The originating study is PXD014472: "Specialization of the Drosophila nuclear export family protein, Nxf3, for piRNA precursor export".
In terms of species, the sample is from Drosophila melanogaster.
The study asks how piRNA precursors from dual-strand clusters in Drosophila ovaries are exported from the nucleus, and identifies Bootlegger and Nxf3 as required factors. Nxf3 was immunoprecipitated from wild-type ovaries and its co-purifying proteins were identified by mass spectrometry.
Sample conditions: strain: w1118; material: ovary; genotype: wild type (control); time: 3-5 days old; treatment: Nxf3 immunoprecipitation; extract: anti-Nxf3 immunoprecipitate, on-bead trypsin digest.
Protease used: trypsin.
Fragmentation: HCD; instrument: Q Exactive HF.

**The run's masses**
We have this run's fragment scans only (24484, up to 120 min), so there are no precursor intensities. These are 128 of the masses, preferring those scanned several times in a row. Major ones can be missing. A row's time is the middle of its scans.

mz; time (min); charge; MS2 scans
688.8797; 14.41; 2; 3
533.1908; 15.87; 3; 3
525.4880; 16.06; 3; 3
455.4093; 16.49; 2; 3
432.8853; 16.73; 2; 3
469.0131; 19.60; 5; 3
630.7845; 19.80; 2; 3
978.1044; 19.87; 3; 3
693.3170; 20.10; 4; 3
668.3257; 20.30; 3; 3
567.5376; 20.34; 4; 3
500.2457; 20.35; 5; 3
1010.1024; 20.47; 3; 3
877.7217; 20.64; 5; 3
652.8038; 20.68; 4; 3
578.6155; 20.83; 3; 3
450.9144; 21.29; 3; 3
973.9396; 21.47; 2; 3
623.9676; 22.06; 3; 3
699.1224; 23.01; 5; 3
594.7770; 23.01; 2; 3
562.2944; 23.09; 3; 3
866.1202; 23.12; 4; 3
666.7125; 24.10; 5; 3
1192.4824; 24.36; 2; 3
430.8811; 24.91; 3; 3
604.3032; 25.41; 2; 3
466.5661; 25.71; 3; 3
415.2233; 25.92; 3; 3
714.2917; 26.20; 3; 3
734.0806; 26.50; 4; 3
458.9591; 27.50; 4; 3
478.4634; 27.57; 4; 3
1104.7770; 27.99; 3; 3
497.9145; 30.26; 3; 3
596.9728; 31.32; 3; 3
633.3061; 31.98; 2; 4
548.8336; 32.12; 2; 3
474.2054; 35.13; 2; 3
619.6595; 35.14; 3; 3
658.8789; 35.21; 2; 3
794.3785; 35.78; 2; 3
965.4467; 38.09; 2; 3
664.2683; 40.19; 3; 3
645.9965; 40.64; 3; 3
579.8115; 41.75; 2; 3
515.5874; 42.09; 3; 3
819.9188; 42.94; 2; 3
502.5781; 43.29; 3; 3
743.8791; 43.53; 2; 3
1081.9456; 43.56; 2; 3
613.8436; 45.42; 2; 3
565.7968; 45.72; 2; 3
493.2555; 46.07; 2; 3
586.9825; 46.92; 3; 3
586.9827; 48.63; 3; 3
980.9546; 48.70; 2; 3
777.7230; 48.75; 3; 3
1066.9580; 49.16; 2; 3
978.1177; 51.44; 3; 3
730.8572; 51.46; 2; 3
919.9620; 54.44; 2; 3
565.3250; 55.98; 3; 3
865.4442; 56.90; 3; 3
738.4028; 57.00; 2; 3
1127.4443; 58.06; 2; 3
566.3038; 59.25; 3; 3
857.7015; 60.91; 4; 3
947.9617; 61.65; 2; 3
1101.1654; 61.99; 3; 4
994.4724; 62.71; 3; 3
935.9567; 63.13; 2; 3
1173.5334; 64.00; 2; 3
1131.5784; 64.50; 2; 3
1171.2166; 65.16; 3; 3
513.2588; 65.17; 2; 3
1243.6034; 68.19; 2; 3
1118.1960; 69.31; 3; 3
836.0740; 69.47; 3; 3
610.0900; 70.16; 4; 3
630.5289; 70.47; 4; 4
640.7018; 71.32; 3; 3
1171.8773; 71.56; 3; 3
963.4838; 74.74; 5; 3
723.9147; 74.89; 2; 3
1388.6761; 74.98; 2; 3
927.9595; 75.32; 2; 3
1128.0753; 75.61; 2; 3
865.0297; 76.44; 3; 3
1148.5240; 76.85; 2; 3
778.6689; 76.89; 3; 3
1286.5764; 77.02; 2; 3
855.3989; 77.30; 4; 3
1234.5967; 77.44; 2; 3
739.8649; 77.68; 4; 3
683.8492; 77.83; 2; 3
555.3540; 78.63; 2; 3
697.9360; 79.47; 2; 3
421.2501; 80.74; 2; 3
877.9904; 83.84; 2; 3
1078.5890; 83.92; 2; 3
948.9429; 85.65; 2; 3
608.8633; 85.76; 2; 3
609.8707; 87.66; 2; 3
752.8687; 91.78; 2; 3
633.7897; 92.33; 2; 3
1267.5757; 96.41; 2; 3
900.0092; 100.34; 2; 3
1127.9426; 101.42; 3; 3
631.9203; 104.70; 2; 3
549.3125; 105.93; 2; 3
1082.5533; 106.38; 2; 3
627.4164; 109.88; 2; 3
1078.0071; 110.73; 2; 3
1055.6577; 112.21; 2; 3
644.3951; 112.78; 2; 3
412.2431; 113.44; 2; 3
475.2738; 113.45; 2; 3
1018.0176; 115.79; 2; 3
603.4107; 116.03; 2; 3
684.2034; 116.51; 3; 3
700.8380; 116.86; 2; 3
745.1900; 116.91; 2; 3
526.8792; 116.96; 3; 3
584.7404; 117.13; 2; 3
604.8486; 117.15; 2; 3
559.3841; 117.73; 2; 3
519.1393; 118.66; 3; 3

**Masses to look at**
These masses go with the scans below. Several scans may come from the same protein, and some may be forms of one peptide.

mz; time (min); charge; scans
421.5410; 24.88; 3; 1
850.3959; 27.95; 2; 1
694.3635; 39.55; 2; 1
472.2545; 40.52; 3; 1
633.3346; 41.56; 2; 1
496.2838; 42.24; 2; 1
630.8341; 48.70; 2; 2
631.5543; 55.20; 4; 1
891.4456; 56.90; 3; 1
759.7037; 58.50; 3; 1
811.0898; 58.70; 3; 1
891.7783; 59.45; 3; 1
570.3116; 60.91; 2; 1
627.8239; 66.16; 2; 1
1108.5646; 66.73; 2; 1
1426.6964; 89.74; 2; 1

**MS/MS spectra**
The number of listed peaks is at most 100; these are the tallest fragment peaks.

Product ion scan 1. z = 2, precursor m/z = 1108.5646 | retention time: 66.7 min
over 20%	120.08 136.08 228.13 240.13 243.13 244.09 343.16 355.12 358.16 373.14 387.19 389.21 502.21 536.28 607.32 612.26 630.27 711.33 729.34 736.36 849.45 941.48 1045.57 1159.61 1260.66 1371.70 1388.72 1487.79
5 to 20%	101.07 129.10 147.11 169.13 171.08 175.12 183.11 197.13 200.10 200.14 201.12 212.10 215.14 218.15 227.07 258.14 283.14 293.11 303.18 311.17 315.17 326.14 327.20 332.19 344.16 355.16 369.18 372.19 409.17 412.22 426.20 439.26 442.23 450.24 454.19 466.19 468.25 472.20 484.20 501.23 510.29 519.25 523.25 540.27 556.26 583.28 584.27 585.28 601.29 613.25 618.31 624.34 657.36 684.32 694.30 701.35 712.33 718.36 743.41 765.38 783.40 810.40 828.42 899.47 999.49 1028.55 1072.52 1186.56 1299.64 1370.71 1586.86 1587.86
Interpretation: GSLEDQVVQTNPVLEAFGNAK
Posterior probability: 99%
Source protein: Myosin heavy chain, muscle (Mhc, P05661)
Explained peaks: 147.11: y1 +K; 218.15: y2 +A; 332.19: y3 +N; 389.21: y4 +G; 536.28: y5 +F; 607.32: y6 +A; 736.36: y7 +E; 849.45: y8 +L; 1045.57: y10 +PV; 1159.61: y11 +N; 1260.66: y12 +T; 1388.72: y13 +Q; 1487.79: y14 +V; 1586.86: y15 +V; 258.14: b3 +GSL; 387.19: b4 +E; 502.21: b5 +D; 630.27: b6 +Q; 729.34: b7 +V; 828.42: b8 +V; 129.10: y1-H2O; 200.14: y2-H2O; 201.12: y2-NH3; 315.17: y3-NH3; 372.19: y4-NH3; 718.36: y7-H2O; 1028.55: y10-NH3; 1370.71: y13-H2O; 1371.70: y13-NH3; 240.13: b3-H2O; 369.18: b4-H2O; 484.20: b5-H2O; 612.26: b6-H2O; 711.33: b7-H2O; 810.40: b8-H2O; 701.35: a7; 169.13: int PV-CO; 197.13: int PV; 212.10: int NP; 215.14: int LE-CO; 228.13: int QV; 243.13: int LE; 244.09: int DQ; 311.17: int NPV; 327.20: int QVV; 343.16: int DQV; 355.12: int EDQ-H2O; 358.16: int LED; 373.14: int EDQ; 412.22: int TNPV; 439.26: int PVLE; 442.23: int DQVV; 472.20: int EDQV; 510.29: int PVLEA; 657.36: int PVLEAF; 101.07: imm. Q; 120.08: imm. F; 1587.86: y15 M+1

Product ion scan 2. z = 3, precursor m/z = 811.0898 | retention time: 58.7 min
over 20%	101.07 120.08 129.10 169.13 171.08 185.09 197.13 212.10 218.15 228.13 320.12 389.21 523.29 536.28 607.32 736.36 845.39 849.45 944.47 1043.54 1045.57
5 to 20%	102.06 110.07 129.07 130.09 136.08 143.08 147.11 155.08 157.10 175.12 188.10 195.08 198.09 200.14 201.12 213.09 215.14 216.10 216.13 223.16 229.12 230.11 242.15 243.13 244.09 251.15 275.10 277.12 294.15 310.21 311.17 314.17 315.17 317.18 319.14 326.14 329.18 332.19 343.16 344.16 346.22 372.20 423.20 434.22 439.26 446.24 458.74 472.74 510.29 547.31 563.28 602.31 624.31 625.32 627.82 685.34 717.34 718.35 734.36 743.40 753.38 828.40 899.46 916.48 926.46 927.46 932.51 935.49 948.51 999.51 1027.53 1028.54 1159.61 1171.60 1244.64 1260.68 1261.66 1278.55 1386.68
Compared with scan 1, this peptide measures about 215.13 Da heavier. The peaks in common include that scan's y3, y4, y5, y6, y7, y8, y10 and y11. Moved by the same mass: that scan's b4 to 602.31 (b6 here), b5 to 717.34 (b7 here), b6 to 845.39 (b8 here), b7 to 944.47 (b9 here), b8 to 1043.54 (b10 here).
Interpretation: SKGSLEDQVVQTNPVLEAFGNAK
Posterior probability: 99%
Source protein: Myosin heavy chain, muscle (Mhc, P05661)
Explained peaks: 147.11: y1 +K; 218.15: y2 +A; 332.19: y3 +N; 389.21: y4 +G; 536.28: y5 +F; 607.32: y6 +A; 736.36: y7 +E; 849.45: y8 +L; 948.51: y9 +V; 1045.57: y10 +P; 523.29: y10 2+; 1159.61: y11 +N; 216.13: b2 +SK; 602.31: b6; 717.34: b7 +D; 845.39: b8 +Q; 423.20: b8 2+; 944.47: b9 +V; 472.74: b9 2+; 1043.54: b10 +V; 1171.60: b11 +Q; 1386.68: b13 +TN; 129.10: y1-H2O; 130.09: y1-NH3; 200.14: y2-H2O; 201.12: y2-NH3; 315.17: y3-NH3; 718.35: y7-H2O; 1028.54: y10-NH3; 1027.53: y19-H2O 2+; 343.16: b4-NH3; 228.13: b5-H2O 2+; 926.46: b9-H2O; 627.82: b12-H2O 2+; 685.34: b13-NH3 2+; 916.48: a9; 169.13: int PV-CO; 188.10: int TN-CO; 197.13: int PV; 198.09: int TN-H2O; 212.10: int NP; 215.14: int LE-CO; 216.10: int TN; 230.11: int QT; 243.13: int LE; 244.09: int DQ; 310.21: int PVL; 311.17: int NPV; 314.17: int LEA; 319.14: int FGN; 326.14: int QTN-H2O; 329.18: int VQT; 344.16: int QTN; 439.26: int PVLE; 510.29: int PVLEA; 101.07: imm. Q; 102.06: imm. E; 120.08: imm. F

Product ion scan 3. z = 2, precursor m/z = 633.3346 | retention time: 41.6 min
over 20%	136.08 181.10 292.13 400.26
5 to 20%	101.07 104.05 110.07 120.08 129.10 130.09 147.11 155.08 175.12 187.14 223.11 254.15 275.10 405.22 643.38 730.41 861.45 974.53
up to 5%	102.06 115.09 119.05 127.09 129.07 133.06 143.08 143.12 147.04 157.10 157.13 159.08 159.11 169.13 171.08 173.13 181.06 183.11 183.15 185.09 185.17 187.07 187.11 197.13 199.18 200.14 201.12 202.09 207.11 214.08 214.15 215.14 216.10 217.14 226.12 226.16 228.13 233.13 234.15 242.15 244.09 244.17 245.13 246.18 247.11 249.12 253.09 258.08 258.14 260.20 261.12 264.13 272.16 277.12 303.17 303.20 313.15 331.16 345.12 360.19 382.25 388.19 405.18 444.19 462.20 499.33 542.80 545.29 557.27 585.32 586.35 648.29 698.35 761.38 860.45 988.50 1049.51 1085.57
Interpretation: YQIMSGSVPGVK
Posterior probability: 99%
Source protein: Myosin heavy chain, muscle (Mhc, P05661)
Explained peaks: 147.11: y1 +K; 246.18: y2 +V; 303.20: y3 +G; 400.26: y4 +P; 499.33: y5 +V; 586.35: y6 +S; 643.38: y7 +G; 730.41: y8 +S; 861.45: y9 +M; 974.53: y10 +I; 292.13: b2 +YQ; 405.22: b3 +I; 129.10: y1-H2O; 130.09: y1-NH3; 382.25: y4-H2O; 1085.57: y11-NH3; 542.80: y11-H2O 2+; 275.10: b2-NH3; 388.19: b3-NH3; 264.13: a2; 127.09: int PG-CO; 155.08: int PG; 157.10: int GV; 159.11: int SV-CO; 169.13: int VP-CO; 187.11: int SV; 197.13: int VP; 214.15: int QI-CO; 217.14: int IM-CO; 242.15: int QI; 245.13: int IM; 254.15: int VPG; 331.16: int SGSV; 101.07: imm. Q; 104.05: imm. M; 136.08: imm. Y

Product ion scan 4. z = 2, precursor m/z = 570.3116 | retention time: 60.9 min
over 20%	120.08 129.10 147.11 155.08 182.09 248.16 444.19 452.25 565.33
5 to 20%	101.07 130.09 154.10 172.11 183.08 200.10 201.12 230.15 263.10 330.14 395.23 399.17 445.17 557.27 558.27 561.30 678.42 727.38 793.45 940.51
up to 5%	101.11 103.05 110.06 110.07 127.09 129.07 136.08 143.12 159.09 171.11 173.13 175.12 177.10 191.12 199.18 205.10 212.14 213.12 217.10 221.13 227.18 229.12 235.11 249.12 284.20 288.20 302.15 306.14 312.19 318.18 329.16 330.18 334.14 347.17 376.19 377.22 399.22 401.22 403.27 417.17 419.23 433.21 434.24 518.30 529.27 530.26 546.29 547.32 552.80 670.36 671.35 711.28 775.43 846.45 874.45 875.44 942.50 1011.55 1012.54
Interpretation: QAFDILGFTK
Posterior probability: 99%
Source protein: Myosin heavy chain, muscle (Mhc, P05661)
Explained peaks: 147.11: y1 +K; 248.16: y2 +T; 395.23: y3 +F; 452.25: y4 +G; 565.33: y5 +L; 678.42: y6 +I; 793.45: y7 +D; 940.51: y8 +F; 1011.55: y9 +A; 200.10: b2 +QA; 347.17: b3 +F; 129.10: y1-H2O; 130.09: y1-NH3; 230.15: y2-H2O; 377.22: y3-H2O; 434.24: y4-H2O; 182.09: b2-H2O; 183.08: b2-NH3; 329.16: b3-H2O; 330.14: b3-NH3; 444.19: b4-H2O; 445.17: b4-NH3; 557.27: b5-H2O; 670.36: b6-H2O; 727.38: b7-H2O; 874.45: b8-H2O; 875.44: b8-NH3; 101.07: a1; 172.11: a2; 561.30: prec-H2O 2+; 143.12: int LG-CO; 171.11: int LG; 177.10: int GF-CO; 199.18: int IL-CO; 201.12: int DI-CO; 205.10: int GF; 221.13: int FT-CO; 227.18: int IL; 229.12: int DI; 235.11: int FD-CO; 249.12: int FT; 263.10: int FD; 284.20: int ILG; 306.14: int GFT; 318.18: int LGF; 334.14: int AFD; 376.19: int FDI; 399.22: int DILG; 419.23: int LGFT; 101.11: imm. K; 120.08: imm. F

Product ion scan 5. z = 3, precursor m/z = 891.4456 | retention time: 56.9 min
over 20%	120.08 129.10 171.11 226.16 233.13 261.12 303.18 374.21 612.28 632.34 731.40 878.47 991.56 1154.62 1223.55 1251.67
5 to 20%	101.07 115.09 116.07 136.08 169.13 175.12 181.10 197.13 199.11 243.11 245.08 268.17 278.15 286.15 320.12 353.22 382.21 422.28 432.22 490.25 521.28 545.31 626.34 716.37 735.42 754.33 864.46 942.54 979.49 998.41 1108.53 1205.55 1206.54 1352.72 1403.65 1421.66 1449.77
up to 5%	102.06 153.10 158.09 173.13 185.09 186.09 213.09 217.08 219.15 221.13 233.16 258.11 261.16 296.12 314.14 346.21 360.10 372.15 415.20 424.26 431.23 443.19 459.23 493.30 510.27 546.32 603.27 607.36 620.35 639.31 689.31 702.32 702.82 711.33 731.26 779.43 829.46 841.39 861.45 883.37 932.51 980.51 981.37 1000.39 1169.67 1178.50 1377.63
Interpretation: PKPVANQEDEDPTPYLFVSLEQR
Posterior probability: 99%
Source protein: Myosin heavy chain, muscle (Mhc, P05661)
Explained peaks: 175.12: y1 +R; 303.18: y2 +Q; 432.22: y3 +E; 545.31: y4 +L; 632.34: y5 +S; 731.40: y6 +V; 878.47: y7 +F; 991.56: y8 +L; 1154.62: y9 +Y; 1251.67: y10 +P; 626.34: y10 2+; 1352.72: y11 +T; 1449.77: y12 +P; 226.16: b2 +PK; 422.28: b4 +PV; 607.36: b6 +AN; 735.42: b7 +Q; 864.46: b8 +E; 979.49: b9 +D; 490.25: b9 2+; 1108.53: b10 +E; 1223.55: b11 +D; 612.28: b11 2+; 1421.66: b13 +PT; 711.33: b13 2+; 841.39: b15 2+ +PY; 158.09: y1-NH3; 286.15: y2-NH3; 415.20: y3-NH3; 861.45: y7-NH3; 431.23: y7-NH3 2+; 153.10: b3-H2O 2+; 1205.55: b11-H2O; 1206.54: b11-NH3; 603.27: b11-H2O 2+; 1403.65: b13-H2O; 702.32: b13-H2O 2+; 702.82: b13-NH3 2+; 169.13: int PV-CO; 171.11: int VA; 181.10: int PT-H2O; 185.09: int DP-CO; 186.09: int AN; 197.13: int PV; 199.11: int PT; 213.09: int DP; 217.08: int ED-CO; 233.13: int PY-CO; 243.11: int NQ; 245.08: int ED; 258.11: int QE; 261.12: int PY; 261.16: int LF; 268.17: int PVA; 360.10: int DED; 372.15: int NQE; 374.21: int PYL; 382.21: int PVAN; 443.19: int ANQE; 459.23: int PTPY; 510.27: int PVANQ; 521.28: int PYLF; 620.35: int PYLFV; 639.31: int PVANQE; 101.07: imm. Q; 102.06: imm. E; 120.08: imm. F; 136.08: imm. Y

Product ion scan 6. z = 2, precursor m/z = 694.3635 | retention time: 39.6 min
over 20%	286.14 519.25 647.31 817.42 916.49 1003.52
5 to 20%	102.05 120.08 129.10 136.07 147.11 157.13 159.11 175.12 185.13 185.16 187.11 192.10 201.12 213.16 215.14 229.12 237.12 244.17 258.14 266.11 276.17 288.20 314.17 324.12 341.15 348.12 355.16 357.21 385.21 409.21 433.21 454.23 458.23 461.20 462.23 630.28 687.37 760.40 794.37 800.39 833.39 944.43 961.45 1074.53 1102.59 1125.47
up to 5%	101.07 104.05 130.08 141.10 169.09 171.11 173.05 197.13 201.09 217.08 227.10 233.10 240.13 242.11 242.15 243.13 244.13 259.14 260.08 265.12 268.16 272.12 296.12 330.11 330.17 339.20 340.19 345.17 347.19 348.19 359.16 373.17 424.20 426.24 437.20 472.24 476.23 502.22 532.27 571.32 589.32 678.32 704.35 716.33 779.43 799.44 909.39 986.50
Interpretation: GDIVSVGLQGGETR
Posterior probability: 99%
Source protein: a variant or close relative of Myosin heavy chain, muscle (Mhc, P05661)
Explained peaks: 175.12: y1 +R; 276.17: y2 +T; 462.23: y4 +GE; 519.25: y5 +G; 647.31: y6 +Q; 760.40: y7 +L; 817.42: y8 +G; 409.21: y8 2+; 916.49: y9 +V; 1003.52: y10 +S; 1102.59: y11 +V; 173.05: b2 +GD; 286.14: b3 +I; 385.21: b4 +V; 472.24: b5 +S; 259.14: y2-NH3; 502.22: y5-NH3; 630.28: y6-NH3; 800.39: y8-NH3; 454.23: b5-H2O; 258.14: a3; 357.21: a4; 171.11: int GL; 185.16: int IV-CO; 187.11: int VS; 201.12: int DI-CO; 213.16: int IV; 229.12: int DI; 242.15: int LQ; 244.13: int SVG; 101.07: imm. Q

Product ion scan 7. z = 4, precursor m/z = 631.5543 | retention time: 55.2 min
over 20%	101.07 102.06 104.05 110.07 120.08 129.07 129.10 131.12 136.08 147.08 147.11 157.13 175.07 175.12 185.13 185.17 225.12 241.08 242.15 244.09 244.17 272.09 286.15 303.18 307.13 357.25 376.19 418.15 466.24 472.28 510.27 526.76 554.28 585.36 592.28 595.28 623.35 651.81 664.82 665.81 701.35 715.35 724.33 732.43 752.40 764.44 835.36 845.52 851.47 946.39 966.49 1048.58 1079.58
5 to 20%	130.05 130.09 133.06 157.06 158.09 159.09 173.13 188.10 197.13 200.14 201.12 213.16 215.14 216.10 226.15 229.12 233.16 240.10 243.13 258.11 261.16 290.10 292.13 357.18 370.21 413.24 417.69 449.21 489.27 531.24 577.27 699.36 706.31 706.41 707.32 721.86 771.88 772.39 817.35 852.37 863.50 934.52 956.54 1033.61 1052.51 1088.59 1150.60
Interpretation: LQQFFNHHMFVLEQEEYQR
Posterior probability: 99%
Source protein: a variant or close relative of Myosin heavy chain, muscle (Mhc, P05661)
Explained peaks: 175.12: y1 +R; 303.18: y2 +Q; 466.24: y3 +Y; 595.28: y4 +E; 724.33: y5 +E; 242.15: b2 +LQ; 370.21: b3 +Q; 1052.51: b8; 526.76: b8 2+; 592.28: b9 2+ +M; 665.81: b10 2+ +F; 715.35: b11 2+ +V; 771.88: b12 2+ +L; 158.09: y1-NH3; 286.15: y2-NH3; 449.21: y3-NH3; 577.27: y4-H2O; 706.31: y5-H2O; 835.36: y6-NH3; 417.69: y6-H2O 2+; 225.12: b2-NH3; 489.27: int FVLE; 101.07: imm. Q; 102.06: imm. E; 104.05: imm. M; 110.07: imm. H; 120.08: imm. F; 136.08: imm. Y
Another precursor seems to contribute: LALDVEIATYR, charge 2, m/z 632.36; its peaks: 185.13: b2; 413.24: b4; 510.27: y4; 623.35: y5; 752.40: y6; 851.47: y7; 966.49: y8; 1079.58: y9

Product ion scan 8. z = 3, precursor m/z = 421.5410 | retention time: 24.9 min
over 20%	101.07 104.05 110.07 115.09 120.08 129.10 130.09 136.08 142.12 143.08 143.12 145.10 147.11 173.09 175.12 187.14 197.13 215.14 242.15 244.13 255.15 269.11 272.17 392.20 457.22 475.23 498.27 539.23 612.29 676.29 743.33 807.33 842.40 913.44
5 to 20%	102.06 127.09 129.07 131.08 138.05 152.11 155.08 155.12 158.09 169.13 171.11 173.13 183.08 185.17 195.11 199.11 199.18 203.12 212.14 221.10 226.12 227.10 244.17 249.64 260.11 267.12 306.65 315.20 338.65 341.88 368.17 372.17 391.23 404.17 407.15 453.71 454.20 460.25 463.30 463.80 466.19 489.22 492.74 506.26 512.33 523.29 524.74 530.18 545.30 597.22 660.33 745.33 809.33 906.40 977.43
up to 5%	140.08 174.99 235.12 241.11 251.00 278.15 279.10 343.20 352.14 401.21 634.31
Interpretation: ITAAVMHM[+15.9949]GGMK
Posterior probability: 99%
Source protein: Myosin heavy chain, muscle (Mhc, P05661)
Explained peaks: 147.11: y1 +K; 278.15: y2 +M; 392.20: y4 +GG; 539.23: y5 +M[+15.9949]; 676.29: y6 +H; 338.65: y6 2+; 807.33: y7 +M; 404.17: y7 2+; 906.40: y8 +V; 453.71: y8 2+; 977.43: y9 +A; 489.22: y9 2+; 524.74: y10 2+ +A; 215.14: b2 +IT; 129.10: y1-H2O; 130.09: y1-NH3; 475.23: y5-CH4SO; 612.29: y6-CH4SO; 306.65: y6-CH4SO 2+; 743.33: y7-CH4SO; 372.17: y7-CH4SO 2+; 842.40: y8-CH4SO; 913.44: y9-CH4SO; 457.22: y9-CH4SO 2+; 492.74: y10-CH4SO 2+; 197.13: b2-H2O; 187.14: a2; 226.12: int TAA-H2O; 242.15: int AAV; 244.13: int TAA; 343.20: int TAAV; 368.17: int VMH; 104.05: imm. M; 110.07: imm. H

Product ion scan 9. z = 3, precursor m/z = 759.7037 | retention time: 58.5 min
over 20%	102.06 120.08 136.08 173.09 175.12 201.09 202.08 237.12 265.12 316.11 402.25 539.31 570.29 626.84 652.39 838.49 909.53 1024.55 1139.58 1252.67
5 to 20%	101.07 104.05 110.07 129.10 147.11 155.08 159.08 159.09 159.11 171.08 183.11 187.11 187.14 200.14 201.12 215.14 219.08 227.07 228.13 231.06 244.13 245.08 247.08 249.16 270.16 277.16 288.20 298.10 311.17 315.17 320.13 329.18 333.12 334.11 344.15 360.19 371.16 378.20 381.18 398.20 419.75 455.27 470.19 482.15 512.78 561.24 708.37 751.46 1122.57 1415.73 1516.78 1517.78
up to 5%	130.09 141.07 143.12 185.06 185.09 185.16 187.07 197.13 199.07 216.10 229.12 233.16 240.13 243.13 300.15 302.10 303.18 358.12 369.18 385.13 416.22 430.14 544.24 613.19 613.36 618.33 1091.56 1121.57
Interpretation: AEDMSNLTYLN[+0.9840]DASVLHNLR
Posterior probability: 99%
Source protein: a variant or close relative of Myosin heavy chain, muscle (Mhc, P05661)
Explained peaks: 175.12: y1 +R; 288.20: y2 +L; 402.25: y3 +N; 539.31: y4 +H; 270.16: y4 2+; 652.39: y5 +L; 751.46: y6 +V; 838.49: y7 +S; 419.75: y7 2+; 909.53: y8 +A; 455.27: y8 2+; 1024.55: y9 +D; 512.78: y9 2+; 1139.58: y10 +N[+0.9840]; 570.29: y10 2+; 1252.67: y11 +L; 626.84: y11 2+; 1415.73: y12 +Y; 708.37: y12 2+; 1516.78: y13 +T; 201.09: b2 +AE; 316.11: b3 +D; 1121.57: y10-H2O; 298.10: b3-H2O; 173.09: a2; 141.07: int AS-H2O; 159.08: int AS; 159.11: int SV-CO; 187.07: int DA; 187.11: int SV; 187.14: int LT-CO; 197.13: int LT-H2O; 200.14: int NL-CO; 201.12: int LN[+0.9840]-CO; 202.08: int SN; 215.14: int LT; 219.08: int MS; 227.07: int ED-H2O; 228.13: int NL; 229.12: int LN[+0.9840]; 231.06: int N[+0.9840]D; 237.12: int TY-CO; 245.08: int ED; 247.08: int DM; 249.16: int YL-CO; 265.12: int TY; 277.16: int YL; 302.10: int N[+0.9840]DA; 311.17: int NLT-H2O; 315.17: int SNL; 329.18: int NLT; 333.12: int MSN; 334.11: int DMS; 344.15: int LN[+0.9840]D; 360.19: int LTY-H2O; 378.20: int LTY; 416.22: int SNLT; 102.06: imm. E; 104.05: imm. M; 110.07: imm. H; 136.08: imm. Y; 1517.78: y13 M+1

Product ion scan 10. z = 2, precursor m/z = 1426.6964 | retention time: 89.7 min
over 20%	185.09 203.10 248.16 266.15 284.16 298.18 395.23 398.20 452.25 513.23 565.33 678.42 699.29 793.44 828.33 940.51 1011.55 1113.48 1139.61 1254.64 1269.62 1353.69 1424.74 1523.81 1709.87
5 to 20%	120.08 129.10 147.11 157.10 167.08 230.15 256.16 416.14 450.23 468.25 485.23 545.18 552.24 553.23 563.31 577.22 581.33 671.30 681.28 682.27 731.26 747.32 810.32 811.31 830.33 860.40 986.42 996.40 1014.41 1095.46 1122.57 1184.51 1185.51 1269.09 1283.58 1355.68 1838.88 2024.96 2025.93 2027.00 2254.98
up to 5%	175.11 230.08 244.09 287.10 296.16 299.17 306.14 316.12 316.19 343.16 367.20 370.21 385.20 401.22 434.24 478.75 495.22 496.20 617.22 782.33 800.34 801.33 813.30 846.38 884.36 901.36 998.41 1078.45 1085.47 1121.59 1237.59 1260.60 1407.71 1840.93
Against scan 4, the neutral mass is about 1712.77 Da heavier. The peaks in common include that scan's y2, y3, y4, y5, y6, y7, y8 and y9.
Interpretation: TTIPSVNDGEEWVAVDQAFDILGFTK
Posterior probability: 90%
Source protein: a variant or close relative of Myosin heavy chain, muscle (Mhc, P05661)
Explained peaks: 147.11: y1 +K; 248.16: y2 +T; 395.23: y3 +F; 452.25: y4 +G; 565.33: y5 +L; 678.42: y6 +I; 793.44: y7 +D; 940.51: y8 +F; 1011.55: y9 +A; 1139.61: y10 +Q; 1254.64: y11 +D; 1353.69: y12 +V; 1424.74: y13 +A; 1523.81: y14 +V; 1709.87: y15 +W; 203.10: b2 +TT; 316.19: b3 +I; 129.10: y1-H2O; 230.15: y2-H2O; 434.24: y4-H2O; 1407.71: y13-NH3; 1260.60: y23-NH3 2+; 185.09: b2-H2O; 298.18: b3-H2O; 581.33: b6-H2O; 175.11: a2; 230.08: int ND; 244.09: int DQ; 266.15: int PSV-H2O; 284.16: int PSV; 287.10: int NDG; 306.14: int GFT; 316.12: int GEE; 343.16: int VDQ; 398.20: int PSVN; 513.23: int PSVND; 120.08: imm. F

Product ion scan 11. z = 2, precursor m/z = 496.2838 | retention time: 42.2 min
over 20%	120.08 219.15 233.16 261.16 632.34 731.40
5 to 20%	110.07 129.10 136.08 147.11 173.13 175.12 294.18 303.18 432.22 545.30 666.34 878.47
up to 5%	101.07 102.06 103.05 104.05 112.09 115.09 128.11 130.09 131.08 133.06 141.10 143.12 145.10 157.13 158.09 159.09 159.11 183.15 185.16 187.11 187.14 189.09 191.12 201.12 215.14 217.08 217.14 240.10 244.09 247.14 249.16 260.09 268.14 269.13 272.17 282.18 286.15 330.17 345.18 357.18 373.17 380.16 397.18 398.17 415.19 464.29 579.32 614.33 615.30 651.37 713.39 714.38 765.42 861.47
Compared with scan 5, this peptide measures about 1680.76 Da lighter. Shared peaks include that scan's y1, y2, y3, y4, y5, y6 and y7.
Interpretation: LFVSLEQR
Posterior probability: 99%
Source protein: Myosin heavy chain, muscle (Mhc, P05661)
Explained peaks: 175.12: y1 +R; 303.18: y2 +Q; 432.22: y3 +E; 545.30: y4 +L; 632.34: y5 +S; 731.40: y6 +V; 878.47: y7 +F; 261.16: b2 +LF; 158.09: y1-NH3; 286.15: y2-NH3; 415.19: y3-NH3; 614.33: y5-H2O; 615.30: y5-NH3; 713.39: y6-H2O; 714.38: y6-NH3; 233.16: a2; 159.11: int VS-CO; 173.13: int SL-CO; 187.11: int VS; 201.12: int SL; 219.15: int FV-CO; 247.14: int FV; 330.17: int SLE; 101.07: imm. Q; 102.06: imm. E; 112.09: imm. R-NH3; 120.08: imm. F

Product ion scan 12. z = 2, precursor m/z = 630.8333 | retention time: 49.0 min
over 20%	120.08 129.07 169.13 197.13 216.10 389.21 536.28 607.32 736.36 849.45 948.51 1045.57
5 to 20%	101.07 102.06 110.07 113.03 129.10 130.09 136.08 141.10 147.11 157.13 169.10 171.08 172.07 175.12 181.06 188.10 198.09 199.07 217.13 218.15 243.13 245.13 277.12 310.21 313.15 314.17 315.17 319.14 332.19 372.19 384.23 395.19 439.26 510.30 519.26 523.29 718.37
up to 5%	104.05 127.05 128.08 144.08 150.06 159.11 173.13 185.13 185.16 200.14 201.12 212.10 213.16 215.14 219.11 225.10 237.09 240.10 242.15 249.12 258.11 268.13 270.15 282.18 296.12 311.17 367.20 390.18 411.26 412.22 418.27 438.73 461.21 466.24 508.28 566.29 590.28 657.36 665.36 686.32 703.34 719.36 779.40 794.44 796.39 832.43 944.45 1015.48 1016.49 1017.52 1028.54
Relative to scan 1, this peptide measures about 955.46 Da lighter. The peaks in common include scan 1's y2, y3, y4, y5, y6, y7, y8 and y10.
Interpretation: TNPVLEAFGNAK
Posterior probability: 99%
Source protein: Myosin heavy chain, muscle (Mhc, P05661)
Explained peaks: 147.11: y1 +K; 218.15: y2 +A; 332.19: y3 +N; 389.21: y4 +G; 536.28: y5 +F; 607.32: y6 +A; 736.36: y7 +E; 849.45: y8 +L; 948.51: y9 +V; 1045.57: y10 +P; 523.29: y10 2+; 216.10: b2 +TN; 313.15: b3 +P; 412.22: b4 +V; 129.10: y1-H2O; 130.09: y1-NH3; 200.14: y2-H2O; 201.12: y2-NH3; 315.17: y3-NH3; 372.19: y4-NH3; 519.26: y5-NH3; 832.43: y8-NH3; 1028.54: y10-NH3; 198.09: b2-H2O; 199.07: b2-NH3; 296.12: b3-NH3; 395.19: b4-NH3; 508.28: b5-NH3; 188.10: a2; 384.23: a4; 144.08: int GN-CO; 169.13: int PV-CO; 172.07: int GN; 185.16: int VL-CO; 197.13: int PV; 212.10: int NP; 213.16: int VL; 215.14: int LE-CO; 219.11: int AF; 243.13: int LE; 310.21: int PVL; 311.17: int NPV; 314.17: int LEA; 319.14: int FGN; 390.18: int AFGN; 439.26: int PVLE; 510.30: int PVLEA; 102.06: imm. E; 120.08: imm. F

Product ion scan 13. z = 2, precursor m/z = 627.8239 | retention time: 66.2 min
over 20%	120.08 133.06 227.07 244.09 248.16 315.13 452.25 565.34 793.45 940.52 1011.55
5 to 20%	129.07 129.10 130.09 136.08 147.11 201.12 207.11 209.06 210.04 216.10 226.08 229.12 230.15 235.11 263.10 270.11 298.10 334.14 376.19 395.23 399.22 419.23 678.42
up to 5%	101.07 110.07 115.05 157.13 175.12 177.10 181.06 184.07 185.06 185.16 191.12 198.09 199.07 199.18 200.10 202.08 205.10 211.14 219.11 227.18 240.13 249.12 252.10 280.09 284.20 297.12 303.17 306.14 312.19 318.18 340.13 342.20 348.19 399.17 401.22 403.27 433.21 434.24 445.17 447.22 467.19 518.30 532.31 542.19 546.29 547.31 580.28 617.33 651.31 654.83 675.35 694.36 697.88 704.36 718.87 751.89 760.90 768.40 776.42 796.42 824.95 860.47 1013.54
Against scan 4, the neutral mass is about 115.02 Da heavier. Recurring here: scan 4's y2, y3, y4, y5, y6, y7, y8 and y9. Shifted by that mass: that scan's b2 to 315.13 (b3 here).
Interpretation: DQAFDILGFTK
Posterior probability: 99%
Source protein: Myosin heavy chain, muscle (Mhc, P05661)
Explained peaks: 147.11: y1 +K; 248.16: y2 +T; 395.23: y3 +F; 452.25: y4 +G; 565.34: y5 +L; 678.42: y6 +I; 793.45: y7 +D; 940.52: y8 +F; 1011.55: y9 +A; 244.09: b2 +DQ; 315.13: b3 +A; 129.10: y1-H2O; 130.09: y1-NH3; 230.15: y2-H2O; 434.24: y4-H2O; 776.42: y7-NH3; 226.08: b2-H2O; 227.07: b2-NH3; 297.12: b3-H2O; 298.10: b3-NH3; 445.17: b4-NH3; 216.10: a2; 177.10: int GF-CO; 191.12: int AF-CO; 199.18: int IL-CO; 200.10: int QA; 201.12: int DI-CO; 205.10: int GF; 219.11: int AF; 227.18: int IL; 229.12: int DI; 235.11: int FD-CO; 249.12: int FT; 263.10: int FD; 284.20: int ILG; 306.14: int GFT; 318.18: int LGF; 334.14: int AFD; 342.20: int DIL; 376.19: int FDI; 399.22: int DILG; 419.23: int LGFT; 447.22: int AFDI; 101.07: imm. Q; 120.08: imm. F

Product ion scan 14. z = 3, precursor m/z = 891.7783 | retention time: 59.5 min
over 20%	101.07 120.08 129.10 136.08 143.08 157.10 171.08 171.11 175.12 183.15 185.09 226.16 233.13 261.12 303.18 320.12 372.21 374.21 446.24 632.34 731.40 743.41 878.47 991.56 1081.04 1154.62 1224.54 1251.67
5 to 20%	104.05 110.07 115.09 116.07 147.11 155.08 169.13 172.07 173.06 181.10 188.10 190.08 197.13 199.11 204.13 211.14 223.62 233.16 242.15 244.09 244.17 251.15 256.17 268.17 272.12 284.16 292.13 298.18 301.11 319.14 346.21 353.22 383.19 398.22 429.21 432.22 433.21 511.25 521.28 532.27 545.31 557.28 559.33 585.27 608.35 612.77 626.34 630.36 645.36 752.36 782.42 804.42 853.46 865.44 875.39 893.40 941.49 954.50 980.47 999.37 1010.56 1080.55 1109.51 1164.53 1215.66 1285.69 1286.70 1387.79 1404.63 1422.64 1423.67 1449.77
Compared with scan 5, the neutral mass is about 1.00 Da heavier. Shared peaks include that scan's y5, y6, y7, y8, y9, y10, y10 2+ and y12. Moved by the same mass: scan 5's b6 to 608.35, b8 to 865.44, b9 to 980.47, b10 to 1109.51, b11 to 1224.54.
Interpretation: PKPVAN[+0.9840]QEDEDPTPYLFVSLEQR
Posterior probability: 90%
Source protein: Myosin heavy chain, muscle (Mhc, P05661)
Explained peaks: 175.12: y1 +R; 303.18: y2 +Q; 432.22: y3 +E; 545.31: y4 +L; 632.34: y5 +S; 731.40: y6 +V; 878.47: y7 +F; 991.56: y8 +L; 1154.62: y9 +Y; 1251.67: y10 +P; 626.34: y10 2+; 1449.77: y12 +PT; 226.16: b2 +PK; 608.35: b6; 865.44: b8 +QE; 980.47: b9 +D; 1109.51: b10 +E; 1224.54: b11 +D; 612.77: b11 2+; 1422.64: b13 +PT; 1404.63: b13-H2O; 268.17: int PVA; 374.21: int PYL; 383.19: int PVAN[+0.9840]; 511.25: int PVAN[+0.9840]Q; 521.28: int PYLF; 101.07: imm. Q; 120.08: imm. F; 136.08: imm. Y

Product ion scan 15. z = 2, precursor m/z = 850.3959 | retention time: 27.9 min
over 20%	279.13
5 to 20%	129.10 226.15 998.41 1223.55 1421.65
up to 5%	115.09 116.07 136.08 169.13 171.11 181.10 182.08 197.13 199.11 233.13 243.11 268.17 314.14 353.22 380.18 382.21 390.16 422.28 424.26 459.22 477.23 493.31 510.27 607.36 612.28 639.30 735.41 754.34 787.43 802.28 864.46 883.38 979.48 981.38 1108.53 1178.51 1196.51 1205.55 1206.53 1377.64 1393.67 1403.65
Compared with scan 5, the neutral mass is about 972.54 Da lighter. Recurring here: scan 5's b6, b7, b8, b9, b10, b11, b11 2+ and b13. Shifted by that mass: scan 5's y9 to 182.08 (y1 here), y10 to 279.13 (y2 here), y11 to 380.18 (y3 here), y12 to 477.23 (y4 here).
Interpretation: PKPVANQEDEDPTPY
Posterior probability: 99%
Source protein: Myosin heavy chain, muscle (Mhc, P05661)
Explained peaks: 182.08: y1 +Y; 279.13: y2 +P; 380.18: y3 +T; 477.23: y4 +P; 226.15: b2 +PK; 422.28: b4 +PV; 493.31: b5 +A; 607.36: b6 +N; 735.41: b7 +Q; 864.46: b8 +E; 979.48: b9 +D; 1108.53: b10 +E; 1223.55: b11 +D; 612.28: b11 2+; 1421.65: b13 +PT; 459.22: y4-H2O; 1205.55: b11-H2O; 1206.53: b11-NH3; 1403.65: b13-H2O; 1393.67: a13; 169.13: int PV-CO; 171.11: int VA; 181.10: int PT-H2O; 197.13: int PV; 199.11: int PT; 243.11: int NQ; 268.17: int PVA; 314.14: int DPT; 382.21: int PVAN; 510.27: int PVANQ; 136.08: imm. Y

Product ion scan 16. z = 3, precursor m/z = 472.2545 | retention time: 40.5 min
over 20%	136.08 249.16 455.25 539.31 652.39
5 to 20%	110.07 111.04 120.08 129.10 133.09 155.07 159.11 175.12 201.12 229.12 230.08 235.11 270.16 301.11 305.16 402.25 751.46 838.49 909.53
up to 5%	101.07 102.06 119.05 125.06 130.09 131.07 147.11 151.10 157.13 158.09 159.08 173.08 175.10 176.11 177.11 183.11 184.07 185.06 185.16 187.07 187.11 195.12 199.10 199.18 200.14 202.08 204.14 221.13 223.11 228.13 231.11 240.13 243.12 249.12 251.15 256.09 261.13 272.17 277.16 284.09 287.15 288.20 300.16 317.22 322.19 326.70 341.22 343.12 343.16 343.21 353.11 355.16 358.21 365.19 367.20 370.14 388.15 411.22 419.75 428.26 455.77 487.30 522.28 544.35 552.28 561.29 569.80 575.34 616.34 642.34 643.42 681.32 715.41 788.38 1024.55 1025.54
Compared with scan 9, this peptide measures about 862.35 Da lighter. The peaks in common include scan 9's y4, y4 2+, y5, y6, y7, y7 2+, y8 and y9.
Interpretation: YLNDASVLHNLR
Posterior probability: 99%
Source protein: a variant or close relative of Myosin heavy chain, muscle (Mhc, P05661)
Explained peaks: 175.12: y1 +R; 288.20: y2 +L; 402.25: y3 +N; 539.31: y4 +H; 270.16: y4 2+; 652.39: y5 +L; 326.70: y5 2+; 751.46: y6 +V; 838.49: y7 +S; 419.75: y7 2+; 909.53: y8 +A; 1024.55: y9 +D; 569.80: y10 2+ +N; 277.16: b2 +YL; 158.09: y1-NH3; 522.28: y4-NH3; 561.29: y10-NH3 2+; 249.16: a2; 159.08: int AS; 159.11: int SV-CO; 187.07: int DA; 187.11: int SV; 200.14: int LN-CO; 202.08: int ND-CO; 228.13: int LN; 230.08: int ND; 251.15: int LH; 301.11: int NDA; 343.16: int LND; 365.19: int LHN; 388.15: int NDAS; 110.07: imm. H; 136.08: imm. Y

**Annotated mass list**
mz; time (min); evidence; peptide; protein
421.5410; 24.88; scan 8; ITAAVMHM[+15.9949]GGMK; Mhc
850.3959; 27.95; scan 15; PKPVANQEDEDPTPY; Mhc
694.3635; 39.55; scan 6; GDIVSVGLQGGETR; a variant or close relative of Mhc
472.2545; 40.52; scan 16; YLNDASVLHNLR; a variant or close relative of Mhc
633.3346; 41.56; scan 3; YQIMSGSVPGVK; Mhc
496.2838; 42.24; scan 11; LFVSLEQR; Mhc
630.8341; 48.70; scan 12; TNPVLEAFGNAK; Mhc
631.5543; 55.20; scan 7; LQQFFNHHMFVLEQEEYQR; a variant or close relative of Mhc
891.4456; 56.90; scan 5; PKPVANQEDEDPTPYLFVSLEQR; Mhc
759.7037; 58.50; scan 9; AEDMSNLTYLN[+0.9840]DASVLHNLR; a variant or close relative of Mhc
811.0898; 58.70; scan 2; SKGSLEDQVVQTNPVLEAFGNAK; Mhc
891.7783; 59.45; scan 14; PKPVAN[+0.9840]QEDEDPTPYLFVSLEQR; Mhc
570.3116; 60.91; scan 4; QAFDILGFTK; Mhc
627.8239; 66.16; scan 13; DQAFDILGFTK; Mhc
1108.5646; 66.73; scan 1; GSLEDQVVQTNPVLEAFGNAK; Mhc
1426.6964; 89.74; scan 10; TTIPSVNDGEEWVAVDQAFDILGFTK; a variant or close relative of Mhc

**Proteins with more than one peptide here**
- Scans 1, 2, 3, 4, 5, 6, 7, 8, 9, 10, 11, 12, 13, 14, 15 and 16: 15 peptides of Myosin heavy chain, muscle (Mhc, P05661) or of its close relatives.